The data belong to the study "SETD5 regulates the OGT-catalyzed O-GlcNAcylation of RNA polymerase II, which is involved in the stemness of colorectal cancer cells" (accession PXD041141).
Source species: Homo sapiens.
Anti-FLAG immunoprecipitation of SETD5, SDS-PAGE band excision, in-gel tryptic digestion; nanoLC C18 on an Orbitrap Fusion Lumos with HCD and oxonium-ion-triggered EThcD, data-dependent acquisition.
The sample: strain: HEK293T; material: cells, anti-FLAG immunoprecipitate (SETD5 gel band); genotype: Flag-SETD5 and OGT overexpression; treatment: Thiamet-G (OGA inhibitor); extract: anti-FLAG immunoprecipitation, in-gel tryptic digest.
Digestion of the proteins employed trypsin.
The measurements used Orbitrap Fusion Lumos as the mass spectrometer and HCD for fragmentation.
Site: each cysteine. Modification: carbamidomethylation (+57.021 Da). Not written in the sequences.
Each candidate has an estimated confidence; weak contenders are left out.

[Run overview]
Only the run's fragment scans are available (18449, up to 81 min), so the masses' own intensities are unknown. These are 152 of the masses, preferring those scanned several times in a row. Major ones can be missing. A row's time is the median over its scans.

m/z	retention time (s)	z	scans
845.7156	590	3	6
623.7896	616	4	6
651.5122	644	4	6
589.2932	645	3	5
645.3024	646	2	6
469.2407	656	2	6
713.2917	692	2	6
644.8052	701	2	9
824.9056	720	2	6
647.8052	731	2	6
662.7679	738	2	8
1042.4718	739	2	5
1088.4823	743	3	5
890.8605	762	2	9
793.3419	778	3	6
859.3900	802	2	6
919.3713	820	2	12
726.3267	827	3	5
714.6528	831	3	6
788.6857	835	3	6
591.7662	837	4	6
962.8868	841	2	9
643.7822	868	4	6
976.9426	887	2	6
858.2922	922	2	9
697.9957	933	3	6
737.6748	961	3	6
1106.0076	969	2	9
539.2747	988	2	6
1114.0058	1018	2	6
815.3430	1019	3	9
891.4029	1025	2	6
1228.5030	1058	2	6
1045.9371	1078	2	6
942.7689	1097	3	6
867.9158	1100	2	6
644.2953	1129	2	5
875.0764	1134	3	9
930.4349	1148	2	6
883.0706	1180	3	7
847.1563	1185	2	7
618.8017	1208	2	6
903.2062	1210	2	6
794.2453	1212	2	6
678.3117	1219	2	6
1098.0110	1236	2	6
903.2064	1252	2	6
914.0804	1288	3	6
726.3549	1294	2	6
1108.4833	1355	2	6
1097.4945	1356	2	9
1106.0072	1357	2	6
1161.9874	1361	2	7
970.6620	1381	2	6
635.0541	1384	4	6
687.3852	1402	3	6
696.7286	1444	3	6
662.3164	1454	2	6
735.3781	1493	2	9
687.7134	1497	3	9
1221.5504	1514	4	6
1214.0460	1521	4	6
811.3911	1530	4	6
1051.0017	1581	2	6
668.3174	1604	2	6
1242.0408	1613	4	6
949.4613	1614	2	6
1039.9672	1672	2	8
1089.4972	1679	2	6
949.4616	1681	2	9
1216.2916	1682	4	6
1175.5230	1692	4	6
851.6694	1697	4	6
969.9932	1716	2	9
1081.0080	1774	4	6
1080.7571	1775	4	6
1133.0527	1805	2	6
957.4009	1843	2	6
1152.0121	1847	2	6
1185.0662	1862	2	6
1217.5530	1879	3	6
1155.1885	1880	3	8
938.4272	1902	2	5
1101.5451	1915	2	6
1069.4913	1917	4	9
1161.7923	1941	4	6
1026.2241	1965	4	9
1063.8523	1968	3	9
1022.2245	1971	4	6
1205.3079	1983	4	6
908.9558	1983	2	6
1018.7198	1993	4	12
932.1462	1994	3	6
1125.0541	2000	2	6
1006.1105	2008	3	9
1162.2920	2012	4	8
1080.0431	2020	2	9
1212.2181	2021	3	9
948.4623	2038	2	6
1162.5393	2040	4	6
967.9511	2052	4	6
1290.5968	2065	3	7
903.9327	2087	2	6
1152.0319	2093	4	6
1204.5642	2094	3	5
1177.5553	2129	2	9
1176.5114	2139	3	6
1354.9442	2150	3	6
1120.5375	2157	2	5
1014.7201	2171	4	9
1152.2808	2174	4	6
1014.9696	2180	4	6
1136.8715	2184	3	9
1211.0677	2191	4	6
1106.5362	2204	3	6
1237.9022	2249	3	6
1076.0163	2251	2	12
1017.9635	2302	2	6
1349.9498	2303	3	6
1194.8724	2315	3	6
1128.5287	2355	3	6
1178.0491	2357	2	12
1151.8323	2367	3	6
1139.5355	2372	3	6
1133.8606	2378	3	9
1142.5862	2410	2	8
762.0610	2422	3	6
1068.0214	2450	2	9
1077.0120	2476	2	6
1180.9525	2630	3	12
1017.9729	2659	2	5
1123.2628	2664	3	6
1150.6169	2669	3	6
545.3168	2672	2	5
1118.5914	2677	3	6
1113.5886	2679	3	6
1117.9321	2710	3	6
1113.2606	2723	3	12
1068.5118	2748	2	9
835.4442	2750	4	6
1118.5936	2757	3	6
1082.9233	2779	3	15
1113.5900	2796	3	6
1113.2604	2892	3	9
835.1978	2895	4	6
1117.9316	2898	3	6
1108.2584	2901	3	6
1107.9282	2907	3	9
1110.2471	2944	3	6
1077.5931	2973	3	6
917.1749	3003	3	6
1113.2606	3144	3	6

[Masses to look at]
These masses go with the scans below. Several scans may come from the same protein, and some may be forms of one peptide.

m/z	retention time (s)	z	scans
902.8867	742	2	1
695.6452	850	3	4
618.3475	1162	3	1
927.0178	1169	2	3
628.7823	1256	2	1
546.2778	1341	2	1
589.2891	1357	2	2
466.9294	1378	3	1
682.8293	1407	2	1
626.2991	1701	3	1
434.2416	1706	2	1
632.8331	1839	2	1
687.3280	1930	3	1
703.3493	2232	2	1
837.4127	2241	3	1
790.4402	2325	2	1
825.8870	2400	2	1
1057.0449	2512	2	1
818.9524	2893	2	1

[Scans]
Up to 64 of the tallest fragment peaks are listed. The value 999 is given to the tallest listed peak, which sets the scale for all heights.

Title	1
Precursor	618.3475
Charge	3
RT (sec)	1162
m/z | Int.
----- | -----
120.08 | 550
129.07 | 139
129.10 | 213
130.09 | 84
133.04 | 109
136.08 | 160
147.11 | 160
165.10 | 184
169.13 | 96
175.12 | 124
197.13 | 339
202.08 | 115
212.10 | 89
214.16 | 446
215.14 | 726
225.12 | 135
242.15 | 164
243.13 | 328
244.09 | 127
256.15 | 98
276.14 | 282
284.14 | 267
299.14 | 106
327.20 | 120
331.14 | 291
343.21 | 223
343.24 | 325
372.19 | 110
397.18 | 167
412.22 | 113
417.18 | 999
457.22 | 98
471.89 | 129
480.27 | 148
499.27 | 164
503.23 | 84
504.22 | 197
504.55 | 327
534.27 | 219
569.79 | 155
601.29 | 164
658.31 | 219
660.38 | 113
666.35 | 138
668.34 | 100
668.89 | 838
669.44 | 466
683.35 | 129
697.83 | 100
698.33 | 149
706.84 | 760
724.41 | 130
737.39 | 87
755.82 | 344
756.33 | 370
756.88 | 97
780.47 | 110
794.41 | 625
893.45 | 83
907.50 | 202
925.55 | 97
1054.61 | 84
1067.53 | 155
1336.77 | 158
Peak annotations: 668.89 [y12^2]; 120.08 [Imm-F]; 669.44 [y6]; 214.16 [a2]; 343.24 [y3]; 129.10 [y1-H2O]; 499.27 [b4-H2O]; 242.15 [b2]; 147.11 [y1]; 1336.77 [y12]; 225.12 [b2-NH3]; 724.41 [y13-NH3^2]; 683.35 [b6-H2O]; 327.20 [int PTK]; 412.22 [int QPSV]; 660.38 [y12-NH3^2]; 780.47 [y7-NH3]; 372.19 [b3-NH3]; 668.34 [int PSVQQQ]; 925.55 [y8]; 130.09 [y1-NH3]
Candidate: QIFQPSVQQQPTKPVK, probability 90%

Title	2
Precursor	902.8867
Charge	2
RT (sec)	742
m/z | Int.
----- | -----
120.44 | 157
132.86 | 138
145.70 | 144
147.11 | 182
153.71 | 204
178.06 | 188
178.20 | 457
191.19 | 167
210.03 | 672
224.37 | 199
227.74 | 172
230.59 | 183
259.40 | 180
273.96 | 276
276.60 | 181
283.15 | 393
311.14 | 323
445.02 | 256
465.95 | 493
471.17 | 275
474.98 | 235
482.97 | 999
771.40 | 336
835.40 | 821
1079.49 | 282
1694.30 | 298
Peak annotations: 835.40 [y7]; 283.15 [a2]; 771.40 [y7-CH4SO]; 311.14 [b2]; 471.17 [b3]; 147.11 [y1]
Candidate: FYCQQNEPNM(+15.99)TTQK, probability 90%

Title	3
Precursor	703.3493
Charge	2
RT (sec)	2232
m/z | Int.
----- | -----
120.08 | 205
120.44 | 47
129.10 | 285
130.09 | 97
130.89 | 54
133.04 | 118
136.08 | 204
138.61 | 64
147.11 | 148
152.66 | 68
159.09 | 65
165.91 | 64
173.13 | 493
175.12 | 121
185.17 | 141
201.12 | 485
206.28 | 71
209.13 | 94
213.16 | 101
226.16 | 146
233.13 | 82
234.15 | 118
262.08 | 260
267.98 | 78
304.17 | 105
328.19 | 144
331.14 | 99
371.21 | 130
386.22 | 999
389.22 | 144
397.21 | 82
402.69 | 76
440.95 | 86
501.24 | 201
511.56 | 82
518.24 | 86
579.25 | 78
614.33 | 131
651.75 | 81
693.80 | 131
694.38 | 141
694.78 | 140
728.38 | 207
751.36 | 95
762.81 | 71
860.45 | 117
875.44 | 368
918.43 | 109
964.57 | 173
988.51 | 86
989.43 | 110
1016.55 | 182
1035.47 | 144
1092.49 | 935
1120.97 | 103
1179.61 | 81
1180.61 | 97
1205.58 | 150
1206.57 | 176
Peak annotations: 386.22 [y3]; 1092.49 [y9]; 173.13 [a2]; 201.12 [b2]; 875.44 [y7]; 728.38 [y6]; 120.08 [Imm-F]; 501.24 [y4]; 1206.57 [y10 M+1]; 1205.58 [y10]; 1035.47 [y8]; 614.33 [y5]; 175.12 [y1]; 133.04 [Imm-C(cam)]; 331.14 [int IGC]; 518.24 [y8^2]
Candidate: SLIGCFNLDPNR, probability 99%

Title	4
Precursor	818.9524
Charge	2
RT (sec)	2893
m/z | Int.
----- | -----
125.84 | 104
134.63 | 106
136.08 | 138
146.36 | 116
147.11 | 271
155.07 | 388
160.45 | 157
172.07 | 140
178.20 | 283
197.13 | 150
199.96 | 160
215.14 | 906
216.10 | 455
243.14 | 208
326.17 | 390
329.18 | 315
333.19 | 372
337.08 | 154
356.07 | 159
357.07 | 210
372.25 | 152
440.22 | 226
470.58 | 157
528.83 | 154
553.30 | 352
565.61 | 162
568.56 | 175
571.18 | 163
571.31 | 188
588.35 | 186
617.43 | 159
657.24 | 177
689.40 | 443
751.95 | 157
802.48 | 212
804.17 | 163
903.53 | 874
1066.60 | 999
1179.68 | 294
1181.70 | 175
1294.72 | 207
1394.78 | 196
Peak annotations: 1066.60 [y9]; 215.14 [a2]; 903.53 [y8]; 216.10 [int TN]; 689.40 [y6]; 326.17 [b3-H2O]; 333.19 [y2]; 553.30 [b5-H2O]; 329.18 [int ITN]; 1179.68 [y10]; 147.11 [y1]; 440.22 [b4-H2O]; 802.48 [y7]; 243.14 [b2]; 1394.78 [y12]; 571.31 [b5]; 588.35 [y5]; 136.08 [Imm-Y]
Candidate: EITNLYTITALAWK, probability 99%

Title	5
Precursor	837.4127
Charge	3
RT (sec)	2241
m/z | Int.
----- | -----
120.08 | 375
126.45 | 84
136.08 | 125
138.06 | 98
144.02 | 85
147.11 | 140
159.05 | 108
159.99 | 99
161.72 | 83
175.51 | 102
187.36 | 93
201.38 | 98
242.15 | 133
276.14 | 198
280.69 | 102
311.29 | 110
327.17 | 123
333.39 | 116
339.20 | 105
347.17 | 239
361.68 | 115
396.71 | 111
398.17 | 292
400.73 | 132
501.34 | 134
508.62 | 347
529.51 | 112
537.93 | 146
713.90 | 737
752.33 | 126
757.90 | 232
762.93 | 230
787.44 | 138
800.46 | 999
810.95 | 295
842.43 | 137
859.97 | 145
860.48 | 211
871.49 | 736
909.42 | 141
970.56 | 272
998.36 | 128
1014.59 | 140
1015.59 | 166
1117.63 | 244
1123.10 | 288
Peak annotations: 800.46 [y7]; 871.49 [y8]; 120.08 [Imm-F]; 398.17 [int PN(+0.98)GQ]; 970.56 [y9]; 1117.63 [y10]; 347.17 [b3]; 757.90 [y14^2]; 276.14 [b2]; 909.42 [b8]; 147.11 [y1]; 501.34 [y4]; 242.15 [int IQ]; 400.73 [y7^2]
Candidate: FQALSM(+15.99)QSSPN(+0.98)GQFVAPSDIQLK, probability 85%

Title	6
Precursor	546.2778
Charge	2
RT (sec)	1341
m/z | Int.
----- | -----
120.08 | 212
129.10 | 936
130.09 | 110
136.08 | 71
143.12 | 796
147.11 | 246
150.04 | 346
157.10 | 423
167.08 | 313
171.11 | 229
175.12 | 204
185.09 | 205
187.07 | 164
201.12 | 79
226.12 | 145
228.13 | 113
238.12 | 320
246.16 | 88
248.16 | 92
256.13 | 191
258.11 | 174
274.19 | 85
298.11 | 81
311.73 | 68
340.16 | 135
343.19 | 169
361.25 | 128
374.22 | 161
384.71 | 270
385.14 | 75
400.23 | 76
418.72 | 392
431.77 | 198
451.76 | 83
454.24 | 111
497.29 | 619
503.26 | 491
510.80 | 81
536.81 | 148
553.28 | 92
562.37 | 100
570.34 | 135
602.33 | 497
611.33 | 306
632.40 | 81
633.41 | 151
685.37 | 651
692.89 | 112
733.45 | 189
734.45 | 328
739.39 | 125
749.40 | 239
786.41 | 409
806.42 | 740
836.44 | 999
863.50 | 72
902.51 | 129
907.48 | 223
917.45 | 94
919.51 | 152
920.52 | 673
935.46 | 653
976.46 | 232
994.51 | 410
Peak annotations: 129.10 [a2]; 806.42 [y7]; 935.46 [y8]; 602.33 [y5]; 503.26 [y4]; 157.10 [b2]; 749.40 [y6]; 120.08 [Imm-F]; 175.12 [y1]; 374.22 [y3]; 246.16 [y2]
Candidate: GVEGFVEQAR, probability 99%
Likely interfering peptide: GLGETATVLTK (2+), giving 147.11 [y1]; 171.11 [b2]; 228.13 [b3]; 248.16 [y2]; 361.25 [y3]; 632.40 [y6]; 733.45 [y7]; 919.51 [y9]

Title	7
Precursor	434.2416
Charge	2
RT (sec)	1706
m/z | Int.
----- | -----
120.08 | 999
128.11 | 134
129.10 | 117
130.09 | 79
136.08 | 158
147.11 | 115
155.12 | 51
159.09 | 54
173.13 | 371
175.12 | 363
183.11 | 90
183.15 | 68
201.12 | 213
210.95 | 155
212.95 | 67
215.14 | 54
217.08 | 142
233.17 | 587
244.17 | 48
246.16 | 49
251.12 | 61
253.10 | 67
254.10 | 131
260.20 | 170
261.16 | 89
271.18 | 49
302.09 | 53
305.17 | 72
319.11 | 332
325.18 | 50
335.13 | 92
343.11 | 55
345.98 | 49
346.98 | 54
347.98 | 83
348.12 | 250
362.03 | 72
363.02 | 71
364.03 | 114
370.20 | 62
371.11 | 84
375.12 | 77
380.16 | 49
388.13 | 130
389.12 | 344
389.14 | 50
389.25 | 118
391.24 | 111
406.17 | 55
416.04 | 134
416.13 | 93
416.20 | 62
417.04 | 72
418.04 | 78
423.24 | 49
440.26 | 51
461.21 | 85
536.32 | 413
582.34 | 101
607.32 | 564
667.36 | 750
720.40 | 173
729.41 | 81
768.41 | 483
Peak annotations: 120.08 [Imm-F]; 667.36 [y5]; 768.41 [y6]; 536.32 [y4]; 173.13 [a2]; 175.12 [y1]; 201.12 [b2]; 389.25 [y3]; 183.11 [b2-H2O]; 325.18 [y5-H2O^2]; 380.16 [int TMF]; 271.18 [y2-NH3]
Candidate: VTMFTIR, probability 99%

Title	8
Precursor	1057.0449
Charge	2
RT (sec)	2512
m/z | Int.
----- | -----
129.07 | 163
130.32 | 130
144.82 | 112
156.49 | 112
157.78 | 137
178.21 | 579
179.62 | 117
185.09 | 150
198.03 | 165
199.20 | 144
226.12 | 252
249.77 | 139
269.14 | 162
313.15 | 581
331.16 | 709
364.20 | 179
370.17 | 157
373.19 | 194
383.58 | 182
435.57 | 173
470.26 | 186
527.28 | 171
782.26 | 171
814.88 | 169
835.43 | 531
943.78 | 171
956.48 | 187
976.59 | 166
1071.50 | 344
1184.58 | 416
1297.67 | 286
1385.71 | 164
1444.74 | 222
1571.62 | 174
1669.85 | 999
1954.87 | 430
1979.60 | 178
Peak annotations: 1669.85 [y15]; 331.16 [b3]; 313.15 [b3-H2O]; 835.43 [y15^2]; 1184.58 [y11]; 1071.50 [y10]; 1297.67 [y12]; 226.12 [int PQ]; 1444.74 [y13]; 373.19 [int PQF]; 956.48 [y9]; 470.26 [y4]; 527.28 [y5]; 185.09 [b2-H2O]
Candidate: TTQIPQFILDDSLNGPPEK, probability 99%

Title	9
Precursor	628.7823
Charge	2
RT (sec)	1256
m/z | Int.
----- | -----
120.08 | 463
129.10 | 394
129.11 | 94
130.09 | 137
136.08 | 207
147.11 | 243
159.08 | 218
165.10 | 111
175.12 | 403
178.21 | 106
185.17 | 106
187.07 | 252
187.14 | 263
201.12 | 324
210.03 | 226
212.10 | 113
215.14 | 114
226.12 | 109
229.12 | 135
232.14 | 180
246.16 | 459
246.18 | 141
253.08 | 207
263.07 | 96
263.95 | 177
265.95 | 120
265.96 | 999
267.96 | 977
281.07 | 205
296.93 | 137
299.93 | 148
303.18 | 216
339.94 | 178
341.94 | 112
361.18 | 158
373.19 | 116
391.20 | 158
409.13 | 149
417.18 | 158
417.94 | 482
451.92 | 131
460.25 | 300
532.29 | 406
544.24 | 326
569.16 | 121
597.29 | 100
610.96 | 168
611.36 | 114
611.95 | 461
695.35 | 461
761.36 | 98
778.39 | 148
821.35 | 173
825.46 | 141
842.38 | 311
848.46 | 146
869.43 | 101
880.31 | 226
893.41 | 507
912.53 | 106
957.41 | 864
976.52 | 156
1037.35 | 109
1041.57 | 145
Peak annotations: 957.41 [y8]; 893.41 [y8-CH4SO]; 695.35 [y6]; 532.29 [y5]; 175.12 [y1]; 842.38 [y7]; 187.07 [b2]; 159.08 [a2]; 303.18 [y3]; 136.08 [Imm-Y]; 232.14 [y2]; 778.39 [y7-CH4SO]
Candidate: DAIDM(+15.99)YTQAGR, probability 99%

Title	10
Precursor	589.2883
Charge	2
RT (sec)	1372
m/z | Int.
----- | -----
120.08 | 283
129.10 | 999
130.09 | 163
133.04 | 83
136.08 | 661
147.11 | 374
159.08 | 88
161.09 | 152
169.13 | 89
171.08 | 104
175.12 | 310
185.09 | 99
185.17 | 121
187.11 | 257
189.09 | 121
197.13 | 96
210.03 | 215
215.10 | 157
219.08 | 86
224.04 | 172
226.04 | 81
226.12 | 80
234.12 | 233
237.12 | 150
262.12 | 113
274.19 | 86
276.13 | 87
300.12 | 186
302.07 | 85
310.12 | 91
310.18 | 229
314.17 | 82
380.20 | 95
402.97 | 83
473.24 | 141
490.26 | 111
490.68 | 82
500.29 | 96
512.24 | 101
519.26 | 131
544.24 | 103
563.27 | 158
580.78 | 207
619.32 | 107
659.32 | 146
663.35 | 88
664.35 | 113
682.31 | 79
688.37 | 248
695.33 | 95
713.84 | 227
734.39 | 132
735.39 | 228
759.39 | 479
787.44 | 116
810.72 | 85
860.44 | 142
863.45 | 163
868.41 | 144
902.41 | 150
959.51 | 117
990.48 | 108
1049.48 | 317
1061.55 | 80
Peak annotations: 129.10 [y1-H2O]; 136.08 [Imm-Y]; 147.11 [y1]; 1049.48 [y7]; 120.08 [Imm-F]; 310.18 [y2]; 580.78 [prec-NH3^2]; 130.09 [y1-NH3]; 902.41 [y6]; 659.32 [y4]; 868.41 [b6]; 473.24 [y3]; 519.26 [b4]
Candidate: KFQDWYYK, probability 99%
Likely interfering peptide: DVVQAYPEVR (2+), giving 175.12 [y1]; 215.10 [b2]; 274.19 [y2]; 314.17 [b3]; 500.29 [y4]; 663.35 [y5]; 734.39 [y6]

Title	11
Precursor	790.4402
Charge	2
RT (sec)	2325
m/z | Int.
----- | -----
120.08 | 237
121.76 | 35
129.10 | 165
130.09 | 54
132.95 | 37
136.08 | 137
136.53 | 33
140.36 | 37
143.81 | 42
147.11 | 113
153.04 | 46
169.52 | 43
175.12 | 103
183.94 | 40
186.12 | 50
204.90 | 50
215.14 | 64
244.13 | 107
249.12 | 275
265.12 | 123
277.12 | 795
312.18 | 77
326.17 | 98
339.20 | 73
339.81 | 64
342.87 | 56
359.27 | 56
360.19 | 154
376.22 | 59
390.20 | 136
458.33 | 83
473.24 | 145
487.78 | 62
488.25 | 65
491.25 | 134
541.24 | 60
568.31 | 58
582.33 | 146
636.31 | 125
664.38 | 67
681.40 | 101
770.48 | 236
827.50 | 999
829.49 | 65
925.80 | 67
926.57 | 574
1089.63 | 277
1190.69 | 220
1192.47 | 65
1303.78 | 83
Peak annotations: 827.50 [y8]; 277.12 [b2]; 926.57 [y9]; 1089.63 [y10]; 249.12 [a2]; 120.08 [Imm-F]; 770.48 [y7]; 1190.69 [y11]; 129.10 [y1-H2O]; 473.24 [b4-H2O]; 136.08 [Imm-Y]; 390.20 [b3]; 491.25 [b4]; 636.31 [b5-H2O]; 265.12 [int TY]; 147.11 [y1]; 458.33 [y4]; 1303.78 [y12]; 215.14 [int LT]; 359.27 [y3]; 130.09 [y1-NH3]
Candidate: FELTYVGPSQVIVK, probability 99%

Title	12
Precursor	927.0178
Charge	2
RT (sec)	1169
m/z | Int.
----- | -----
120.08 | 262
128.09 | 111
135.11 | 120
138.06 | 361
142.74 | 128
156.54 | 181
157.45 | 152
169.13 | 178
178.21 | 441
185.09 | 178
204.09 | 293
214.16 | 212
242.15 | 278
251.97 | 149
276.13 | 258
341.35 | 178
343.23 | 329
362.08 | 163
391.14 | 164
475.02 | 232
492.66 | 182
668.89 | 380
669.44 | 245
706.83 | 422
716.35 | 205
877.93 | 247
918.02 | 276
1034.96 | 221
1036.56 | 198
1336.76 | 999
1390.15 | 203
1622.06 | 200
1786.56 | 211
The same neutral mass as scan 1, at another charge and at about the same time. Shared peaks include scan 1's b2, y3, y6, y12 and y12^2.
Peak annotations: 1336.76 [y12]; 668.89 [y12^2]; 343.23 [y3]; 242.15 [b2]; 918.02 [prec-H2O^2]; 120.08 [Imm-F]; 669.44 [y6]; 214.16 [a2]
Candidate: QIFQPSVQQQPTKPVK, probability 90%

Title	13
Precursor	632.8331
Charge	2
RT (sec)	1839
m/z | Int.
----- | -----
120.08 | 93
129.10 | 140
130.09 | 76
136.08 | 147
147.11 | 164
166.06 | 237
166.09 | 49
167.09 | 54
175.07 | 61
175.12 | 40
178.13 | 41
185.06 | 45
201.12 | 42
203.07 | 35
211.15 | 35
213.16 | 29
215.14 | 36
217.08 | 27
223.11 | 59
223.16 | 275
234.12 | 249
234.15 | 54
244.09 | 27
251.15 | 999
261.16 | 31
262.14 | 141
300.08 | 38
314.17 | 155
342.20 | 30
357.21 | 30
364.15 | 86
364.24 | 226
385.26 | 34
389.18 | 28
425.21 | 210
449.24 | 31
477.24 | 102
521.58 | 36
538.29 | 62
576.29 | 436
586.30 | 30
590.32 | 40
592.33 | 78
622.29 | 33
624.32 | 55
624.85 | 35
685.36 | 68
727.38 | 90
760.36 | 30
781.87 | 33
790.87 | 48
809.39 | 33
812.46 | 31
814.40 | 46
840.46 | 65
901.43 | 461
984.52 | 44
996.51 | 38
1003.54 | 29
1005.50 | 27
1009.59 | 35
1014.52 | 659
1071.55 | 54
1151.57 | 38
Peak annotations: 251.15 [b2]; 1014.52 [y8]; 901.43 [y7]; 576.29 [y9^2]; 223.16 [a2]; 364.24 [b3]; 425.21 [y3]; 147.11 [y1]; 136.08 [Imm-Y]; 262.14 [y2]; 129.10 [y1-H2O]; 477.24 [int ISEF]; 120.08 [Imm-F]; 727.38 [b6]; 364.15 [int SEF]; 130.09 [y1-NH3]; 685.36 [y5]; 840.46 [b7]; 538.29 [y4]; 624.32 [prec-NH3^2]; 814.40 [y6]; 201.12 [int IS]; 996.51 [y8-H2O]; 1151.57 [y9]; 261.16 [int FL]; 812.46 [a7]; 1003.54 [b8]; 217.08 [int SE]
Candidate: LHISEFLYDK, probability 99%

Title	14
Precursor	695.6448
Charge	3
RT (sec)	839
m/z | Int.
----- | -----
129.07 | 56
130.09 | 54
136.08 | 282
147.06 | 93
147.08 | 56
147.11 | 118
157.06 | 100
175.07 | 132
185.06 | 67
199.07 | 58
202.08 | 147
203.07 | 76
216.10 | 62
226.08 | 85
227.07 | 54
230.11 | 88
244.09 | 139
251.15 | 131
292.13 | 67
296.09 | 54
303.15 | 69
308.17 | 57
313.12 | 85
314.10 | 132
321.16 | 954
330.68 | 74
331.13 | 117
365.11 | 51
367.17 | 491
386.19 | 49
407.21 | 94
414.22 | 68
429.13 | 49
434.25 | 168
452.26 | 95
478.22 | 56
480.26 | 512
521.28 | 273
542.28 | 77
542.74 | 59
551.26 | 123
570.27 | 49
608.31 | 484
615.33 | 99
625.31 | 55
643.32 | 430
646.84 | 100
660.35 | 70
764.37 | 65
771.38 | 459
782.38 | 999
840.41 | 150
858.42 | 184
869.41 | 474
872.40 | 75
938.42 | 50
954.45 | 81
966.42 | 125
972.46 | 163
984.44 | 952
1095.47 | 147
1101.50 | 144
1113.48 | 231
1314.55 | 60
Peak annotations: nothing assigned
Candidate: unidentified

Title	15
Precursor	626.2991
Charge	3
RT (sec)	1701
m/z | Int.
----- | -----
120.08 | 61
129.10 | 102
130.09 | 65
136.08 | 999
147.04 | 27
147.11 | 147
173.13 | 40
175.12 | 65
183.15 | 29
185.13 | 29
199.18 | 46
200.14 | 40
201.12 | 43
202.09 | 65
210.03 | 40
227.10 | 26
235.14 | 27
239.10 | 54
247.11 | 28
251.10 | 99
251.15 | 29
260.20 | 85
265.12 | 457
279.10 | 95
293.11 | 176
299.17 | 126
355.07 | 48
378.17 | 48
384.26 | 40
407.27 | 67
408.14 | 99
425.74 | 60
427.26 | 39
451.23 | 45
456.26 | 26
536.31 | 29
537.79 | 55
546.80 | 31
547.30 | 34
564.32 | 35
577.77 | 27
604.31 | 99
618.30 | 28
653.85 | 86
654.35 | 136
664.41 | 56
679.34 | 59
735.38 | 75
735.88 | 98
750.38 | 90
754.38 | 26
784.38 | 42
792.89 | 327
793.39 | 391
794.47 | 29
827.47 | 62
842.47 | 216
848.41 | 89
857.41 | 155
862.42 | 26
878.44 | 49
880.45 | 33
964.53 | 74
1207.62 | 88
Peak annotations: 136.08 [Imm-Y]; 265.12 [a2]; 793.39 [y12^2 M+1]; 792.89 [y12^2]; 293.11 [b2]; 857.41 [y13^2]; 147.11 [y1]; 654.35 [y10^2 M+1]; 129.10 [y1-H2O]; 251.10 [int DY-CO]; 408.14 [b3]; 604.31 [y9^2]; 735.88 [y11^2 M+1]; 279.10 [int DY]; 848.41 [y13-H2O^2]; 1207.62 [y9]; 653.85 [y10^2]; 260.20 [y2]; 735.38 [y11^2]; 964.53 [y7]; 407.27 [y3]; 130.09 [y1-NH3]; 827.47 [y6]; 120.08 [Imm-F]; 664.41 [y5]; 537.79 [y8-H2O^2]; 378.17 [int DYV]; 784.38 [y12-NH3^2]; 547.30 [y8^2 M+1]; 546.80 [y8^2]; 536.31 [y4]
Candidate: YEDYVDQHYKEFLK, probability 99%
Likely interfering peptide: HLSSLTDNEQADIFER (3+), giving 175.12 [y1]; 251.15 [b2]; 451.23 [y3]; 564.32 [y4]; 679.34 [y5]; 750.38 [y6]; 754.38 [b7]; 878.44 [y7]

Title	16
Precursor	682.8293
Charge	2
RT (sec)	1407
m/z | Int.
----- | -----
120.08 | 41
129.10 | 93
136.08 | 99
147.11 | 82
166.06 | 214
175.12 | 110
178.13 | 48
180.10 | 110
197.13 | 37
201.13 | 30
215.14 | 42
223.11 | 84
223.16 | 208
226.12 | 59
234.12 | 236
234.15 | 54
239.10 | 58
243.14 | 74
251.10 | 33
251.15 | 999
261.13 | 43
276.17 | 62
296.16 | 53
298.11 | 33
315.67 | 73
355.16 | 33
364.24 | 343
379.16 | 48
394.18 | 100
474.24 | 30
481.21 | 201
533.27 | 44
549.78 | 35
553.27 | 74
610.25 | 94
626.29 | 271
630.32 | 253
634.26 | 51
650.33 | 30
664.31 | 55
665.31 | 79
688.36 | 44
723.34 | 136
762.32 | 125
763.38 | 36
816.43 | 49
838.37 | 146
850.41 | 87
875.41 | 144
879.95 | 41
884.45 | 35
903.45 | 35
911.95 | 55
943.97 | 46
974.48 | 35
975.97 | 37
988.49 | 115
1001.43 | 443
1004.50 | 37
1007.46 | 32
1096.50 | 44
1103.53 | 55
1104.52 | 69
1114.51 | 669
Peak annotations: 251.15 [b2]; 1114.51 [y9]; 1001.43 [y8]; 364.24 [b3]; 626.29 [y10^2]; 223.16 [a2]; 481.21 [y4]; 838.37 [y7]; 723.34 [y6]; 394.18 [y3]; 136.08 [Imm-Y]; 610.25 [y5]; 129.10 [y1-H2O]; 147.11 [y1]; 243.14 [int IE]; 234.15 [y2]; 1096.50 [y9-H2O]; 215.14 [int IE-CO]; 884.45 [b7]
Candidate: LHLYDIESCSK, probability 99%

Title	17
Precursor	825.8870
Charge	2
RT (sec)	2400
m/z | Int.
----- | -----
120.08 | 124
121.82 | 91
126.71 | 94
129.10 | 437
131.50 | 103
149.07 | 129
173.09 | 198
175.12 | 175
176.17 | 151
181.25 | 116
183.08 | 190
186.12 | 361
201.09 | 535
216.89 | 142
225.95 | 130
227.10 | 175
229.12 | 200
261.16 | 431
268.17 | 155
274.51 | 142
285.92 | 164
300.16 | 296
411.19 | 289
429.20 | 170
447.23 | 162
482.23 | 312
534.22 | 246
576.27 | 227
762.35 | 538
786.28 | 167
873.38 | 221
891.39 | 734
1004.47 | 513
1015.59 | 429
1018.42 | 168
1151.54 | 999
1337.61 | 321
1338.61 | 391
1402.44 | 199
Peak annotations: 1151.54 [y9]; 891.39 [y7]; 762.35 [y6]; 201.09 [b2]; 1004.47 [y8]; 129.10 [y1-H2O]; 261.16 [y2]; 1338.61 [y11 M+1]; 1337.61 [y11]; 482.23 [b5-H2O]; 300.16 [int AID]; 411.19 [b4-H2O]; 576.27 [y4]; 873.38 [y7-H2O]; 229.12 [int ID]; 173.09 [a2]; 183.08 [b2-H2O]; 429.20 [b4]; 447.23 [y3]; 120.08 [Imm-F]
Candidate: EAIDAFIEGEEWNK, probability 99%

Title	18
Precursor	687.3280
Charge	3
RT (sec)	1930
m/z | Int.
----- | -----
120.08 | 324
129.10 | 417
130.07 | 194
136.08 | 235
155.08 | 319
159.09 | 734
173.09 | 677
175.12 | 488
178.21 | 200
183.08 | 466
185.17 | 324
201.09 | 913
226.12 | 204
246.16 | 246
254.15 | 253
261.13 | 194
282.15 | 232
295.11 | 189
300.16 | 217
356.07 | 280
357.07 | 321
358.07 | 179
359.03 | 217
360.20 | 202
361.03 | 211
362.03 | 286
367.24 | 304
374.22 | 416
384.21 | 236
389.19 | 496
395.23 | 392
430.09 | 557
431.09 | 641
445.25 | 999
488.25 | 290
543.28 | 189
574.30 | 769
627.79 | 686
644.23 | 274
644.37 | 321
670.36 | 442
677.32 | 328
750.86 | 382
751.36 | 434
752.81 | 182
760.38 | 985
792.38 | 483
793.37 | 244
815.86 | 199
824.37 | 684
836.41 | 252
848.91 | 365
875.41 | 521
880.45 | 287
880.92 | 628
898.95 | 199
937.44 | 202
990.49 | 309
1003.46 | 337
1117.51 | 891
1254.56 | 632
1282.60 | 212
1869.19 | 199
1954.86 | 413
Peak annotations: 445.25 [y4]; 760.38 [y6]; 201.09 [b2]; 1117.51 [y9]; 574.30 [y5]; 159.09 [Imm-W]; 627.79 [y10^2]; 824.37 [y13^2]; 173.09 [a2]; 1254.56 [y10]; 880.92 [y14^2]; 875.41 [y7]; 175.12 [y1]; 792.38 [y13-CH4SO^2]; 183.08 [b2-H2O]; 751.36 [y12^2 M+1]; 374.22 [y3]; 395.23 [b4-H2O]; 750.86 [y12^2]; 848.91 [y14-CH4SO^2]; 1003.46 [y8]; 677.32 [y11^2]; 120.08 [Imm-F]; 384.21 [int FVH]; 282.15 [b3-H2O]; 300.16 [b3]; 1282.60 [b11-H2O]; 360.20 [int VLM(+15.99)]; 815.86 [y13-NH3^2]; 261.13 [int LM(+15.99)]; 295.11 [int M(+15.99)F]
Candidate: EAVLM(+15.99)FVHNQDWEAAQR, probability 99%

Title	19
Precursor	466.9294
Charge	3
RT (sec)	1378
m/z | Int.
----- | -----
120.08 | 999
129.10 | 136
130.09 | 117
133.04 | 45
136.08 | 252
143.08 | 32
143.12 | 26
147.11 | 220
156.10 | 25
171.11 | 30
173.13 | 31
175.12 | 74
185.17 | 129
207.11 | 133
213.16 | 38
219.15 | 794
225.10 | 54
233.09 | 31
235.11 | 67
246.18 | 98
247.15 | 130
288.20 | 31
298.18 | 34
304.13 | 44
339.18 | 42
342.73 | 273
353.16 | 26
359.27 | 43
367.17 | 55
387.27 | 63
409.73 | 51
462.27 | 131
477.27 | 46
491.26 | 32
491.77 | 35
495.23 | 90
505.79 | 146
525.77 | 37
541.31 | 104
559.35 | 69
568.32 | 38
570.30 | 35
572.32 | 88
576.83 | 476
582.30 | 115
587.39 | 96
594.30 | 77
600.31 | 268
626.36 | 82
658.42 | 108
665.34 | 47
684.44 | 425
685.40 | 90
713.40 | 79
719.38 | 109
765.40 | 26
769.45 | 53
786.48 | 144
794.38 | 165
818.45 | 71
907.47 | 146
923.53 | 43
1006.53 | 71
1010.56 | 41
Peak annotations: 120.08 [Imm-F]; 219.15 [a2]; 576.83 [y11^2]; 147.11 [y1]; 505.79 [y9^2]; 786.48 [y7]; 129.10 [y1-H2O]; 462.27 [y8^2]; 247.15 [b2]; 185.17 [int LV-CO]; 130.09 [y1-NH3]; 658.42 [y6]; 541.31 [y10^2]; 246.18 [y2]; 626.36 [y12^2]; 559.35 [y5]; 367.17 [int AASH]; 225.10 [int SH]; 769.45 [y7-NH3]; 923.53 [y8]; 359.27 [y3]; 1010.56 [y9]; 213.16 [int LV]; 568.32 [y11-NH3^2]; 143.08 [int AA]; 171.11 [int VA]; 353.16 [int SHQ]; 143.12 [int VA-CO]
Candidate: FVAASHQVAELVK, probability 99%

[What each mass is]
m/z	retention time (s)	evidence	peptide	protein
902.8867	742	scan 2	FYCQQNEPNM(+15.99)TTQK	ZMYM2
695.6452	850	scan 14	unknown	-
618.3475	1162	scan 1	QIFQPSVQQQPTKPVK	ZMYM2
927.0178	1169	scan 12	QIFQPSVQQQPTKPVK	ZMYM2
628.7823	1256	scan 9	DAIDM(+15.99)YTQAGR	IFT172
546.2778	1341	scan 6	GVEGFVEQAR	IFT172
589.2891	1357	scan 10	KFQDWYYK	ZMYM2
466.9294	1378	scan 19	FVAASHQVAELVK	DHX57
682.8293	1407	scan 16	LHLYDIESCSK	IFT172
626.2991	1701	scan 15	YEDYVDQHYKEFLK	IFT172
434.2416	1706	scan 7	VTMFTIR	IFT172
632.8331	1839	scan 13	LHISEFLYDK	DHX57
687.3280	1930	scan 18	EAVLM(+15.99)FVHNQDWEAAQR	IFT172
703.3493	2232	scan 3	SLIGCFNLDPNR	THOC2
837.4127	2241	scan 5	FQALSM(+15.99)QSSPN(+0.98)GQFVAPSDIQLK	ZMYM2
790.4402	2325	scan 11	FELTYVGPSQVIVK	IFT172
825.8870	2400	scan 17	EAIDAFIEGEEWNK	IFT172
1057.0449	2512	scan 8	TTQIPQFILDDSLNGPPEK	DHX57
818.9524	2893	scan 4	EITNLYTITALAWK	IFT172

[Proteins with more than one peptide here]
- Scans 1, 2, 5, 10 and 12: 4 peptides of Zinc finger MYM-type protein 2 (ZMYM2, Q9UBW7). These scans cover residues 313-328, 616-638, 757-764 and 799-812 of its 1377 residues.
- Scans 4, 6, 7, 9, 11, 15, 16, 17 and 18: 9 peptides of Intraflagellar transport protein 172 homolog (IFT172, Q9UG01). These scans cover residues 282-295, 326-339, 509-519, 558-564, 943-953, 1173-1189, 1275-1284, 1363-1376 and 1388-1401 of its 1749 residues.
- Scans 8, 13 and 19: 3 peptides of Putative ATP-dependent RNA helicase DHX57 (DHX57, Q6P158). These scans cover residues 387-396, 574-592 and 1333-1345 of its 1386 residues.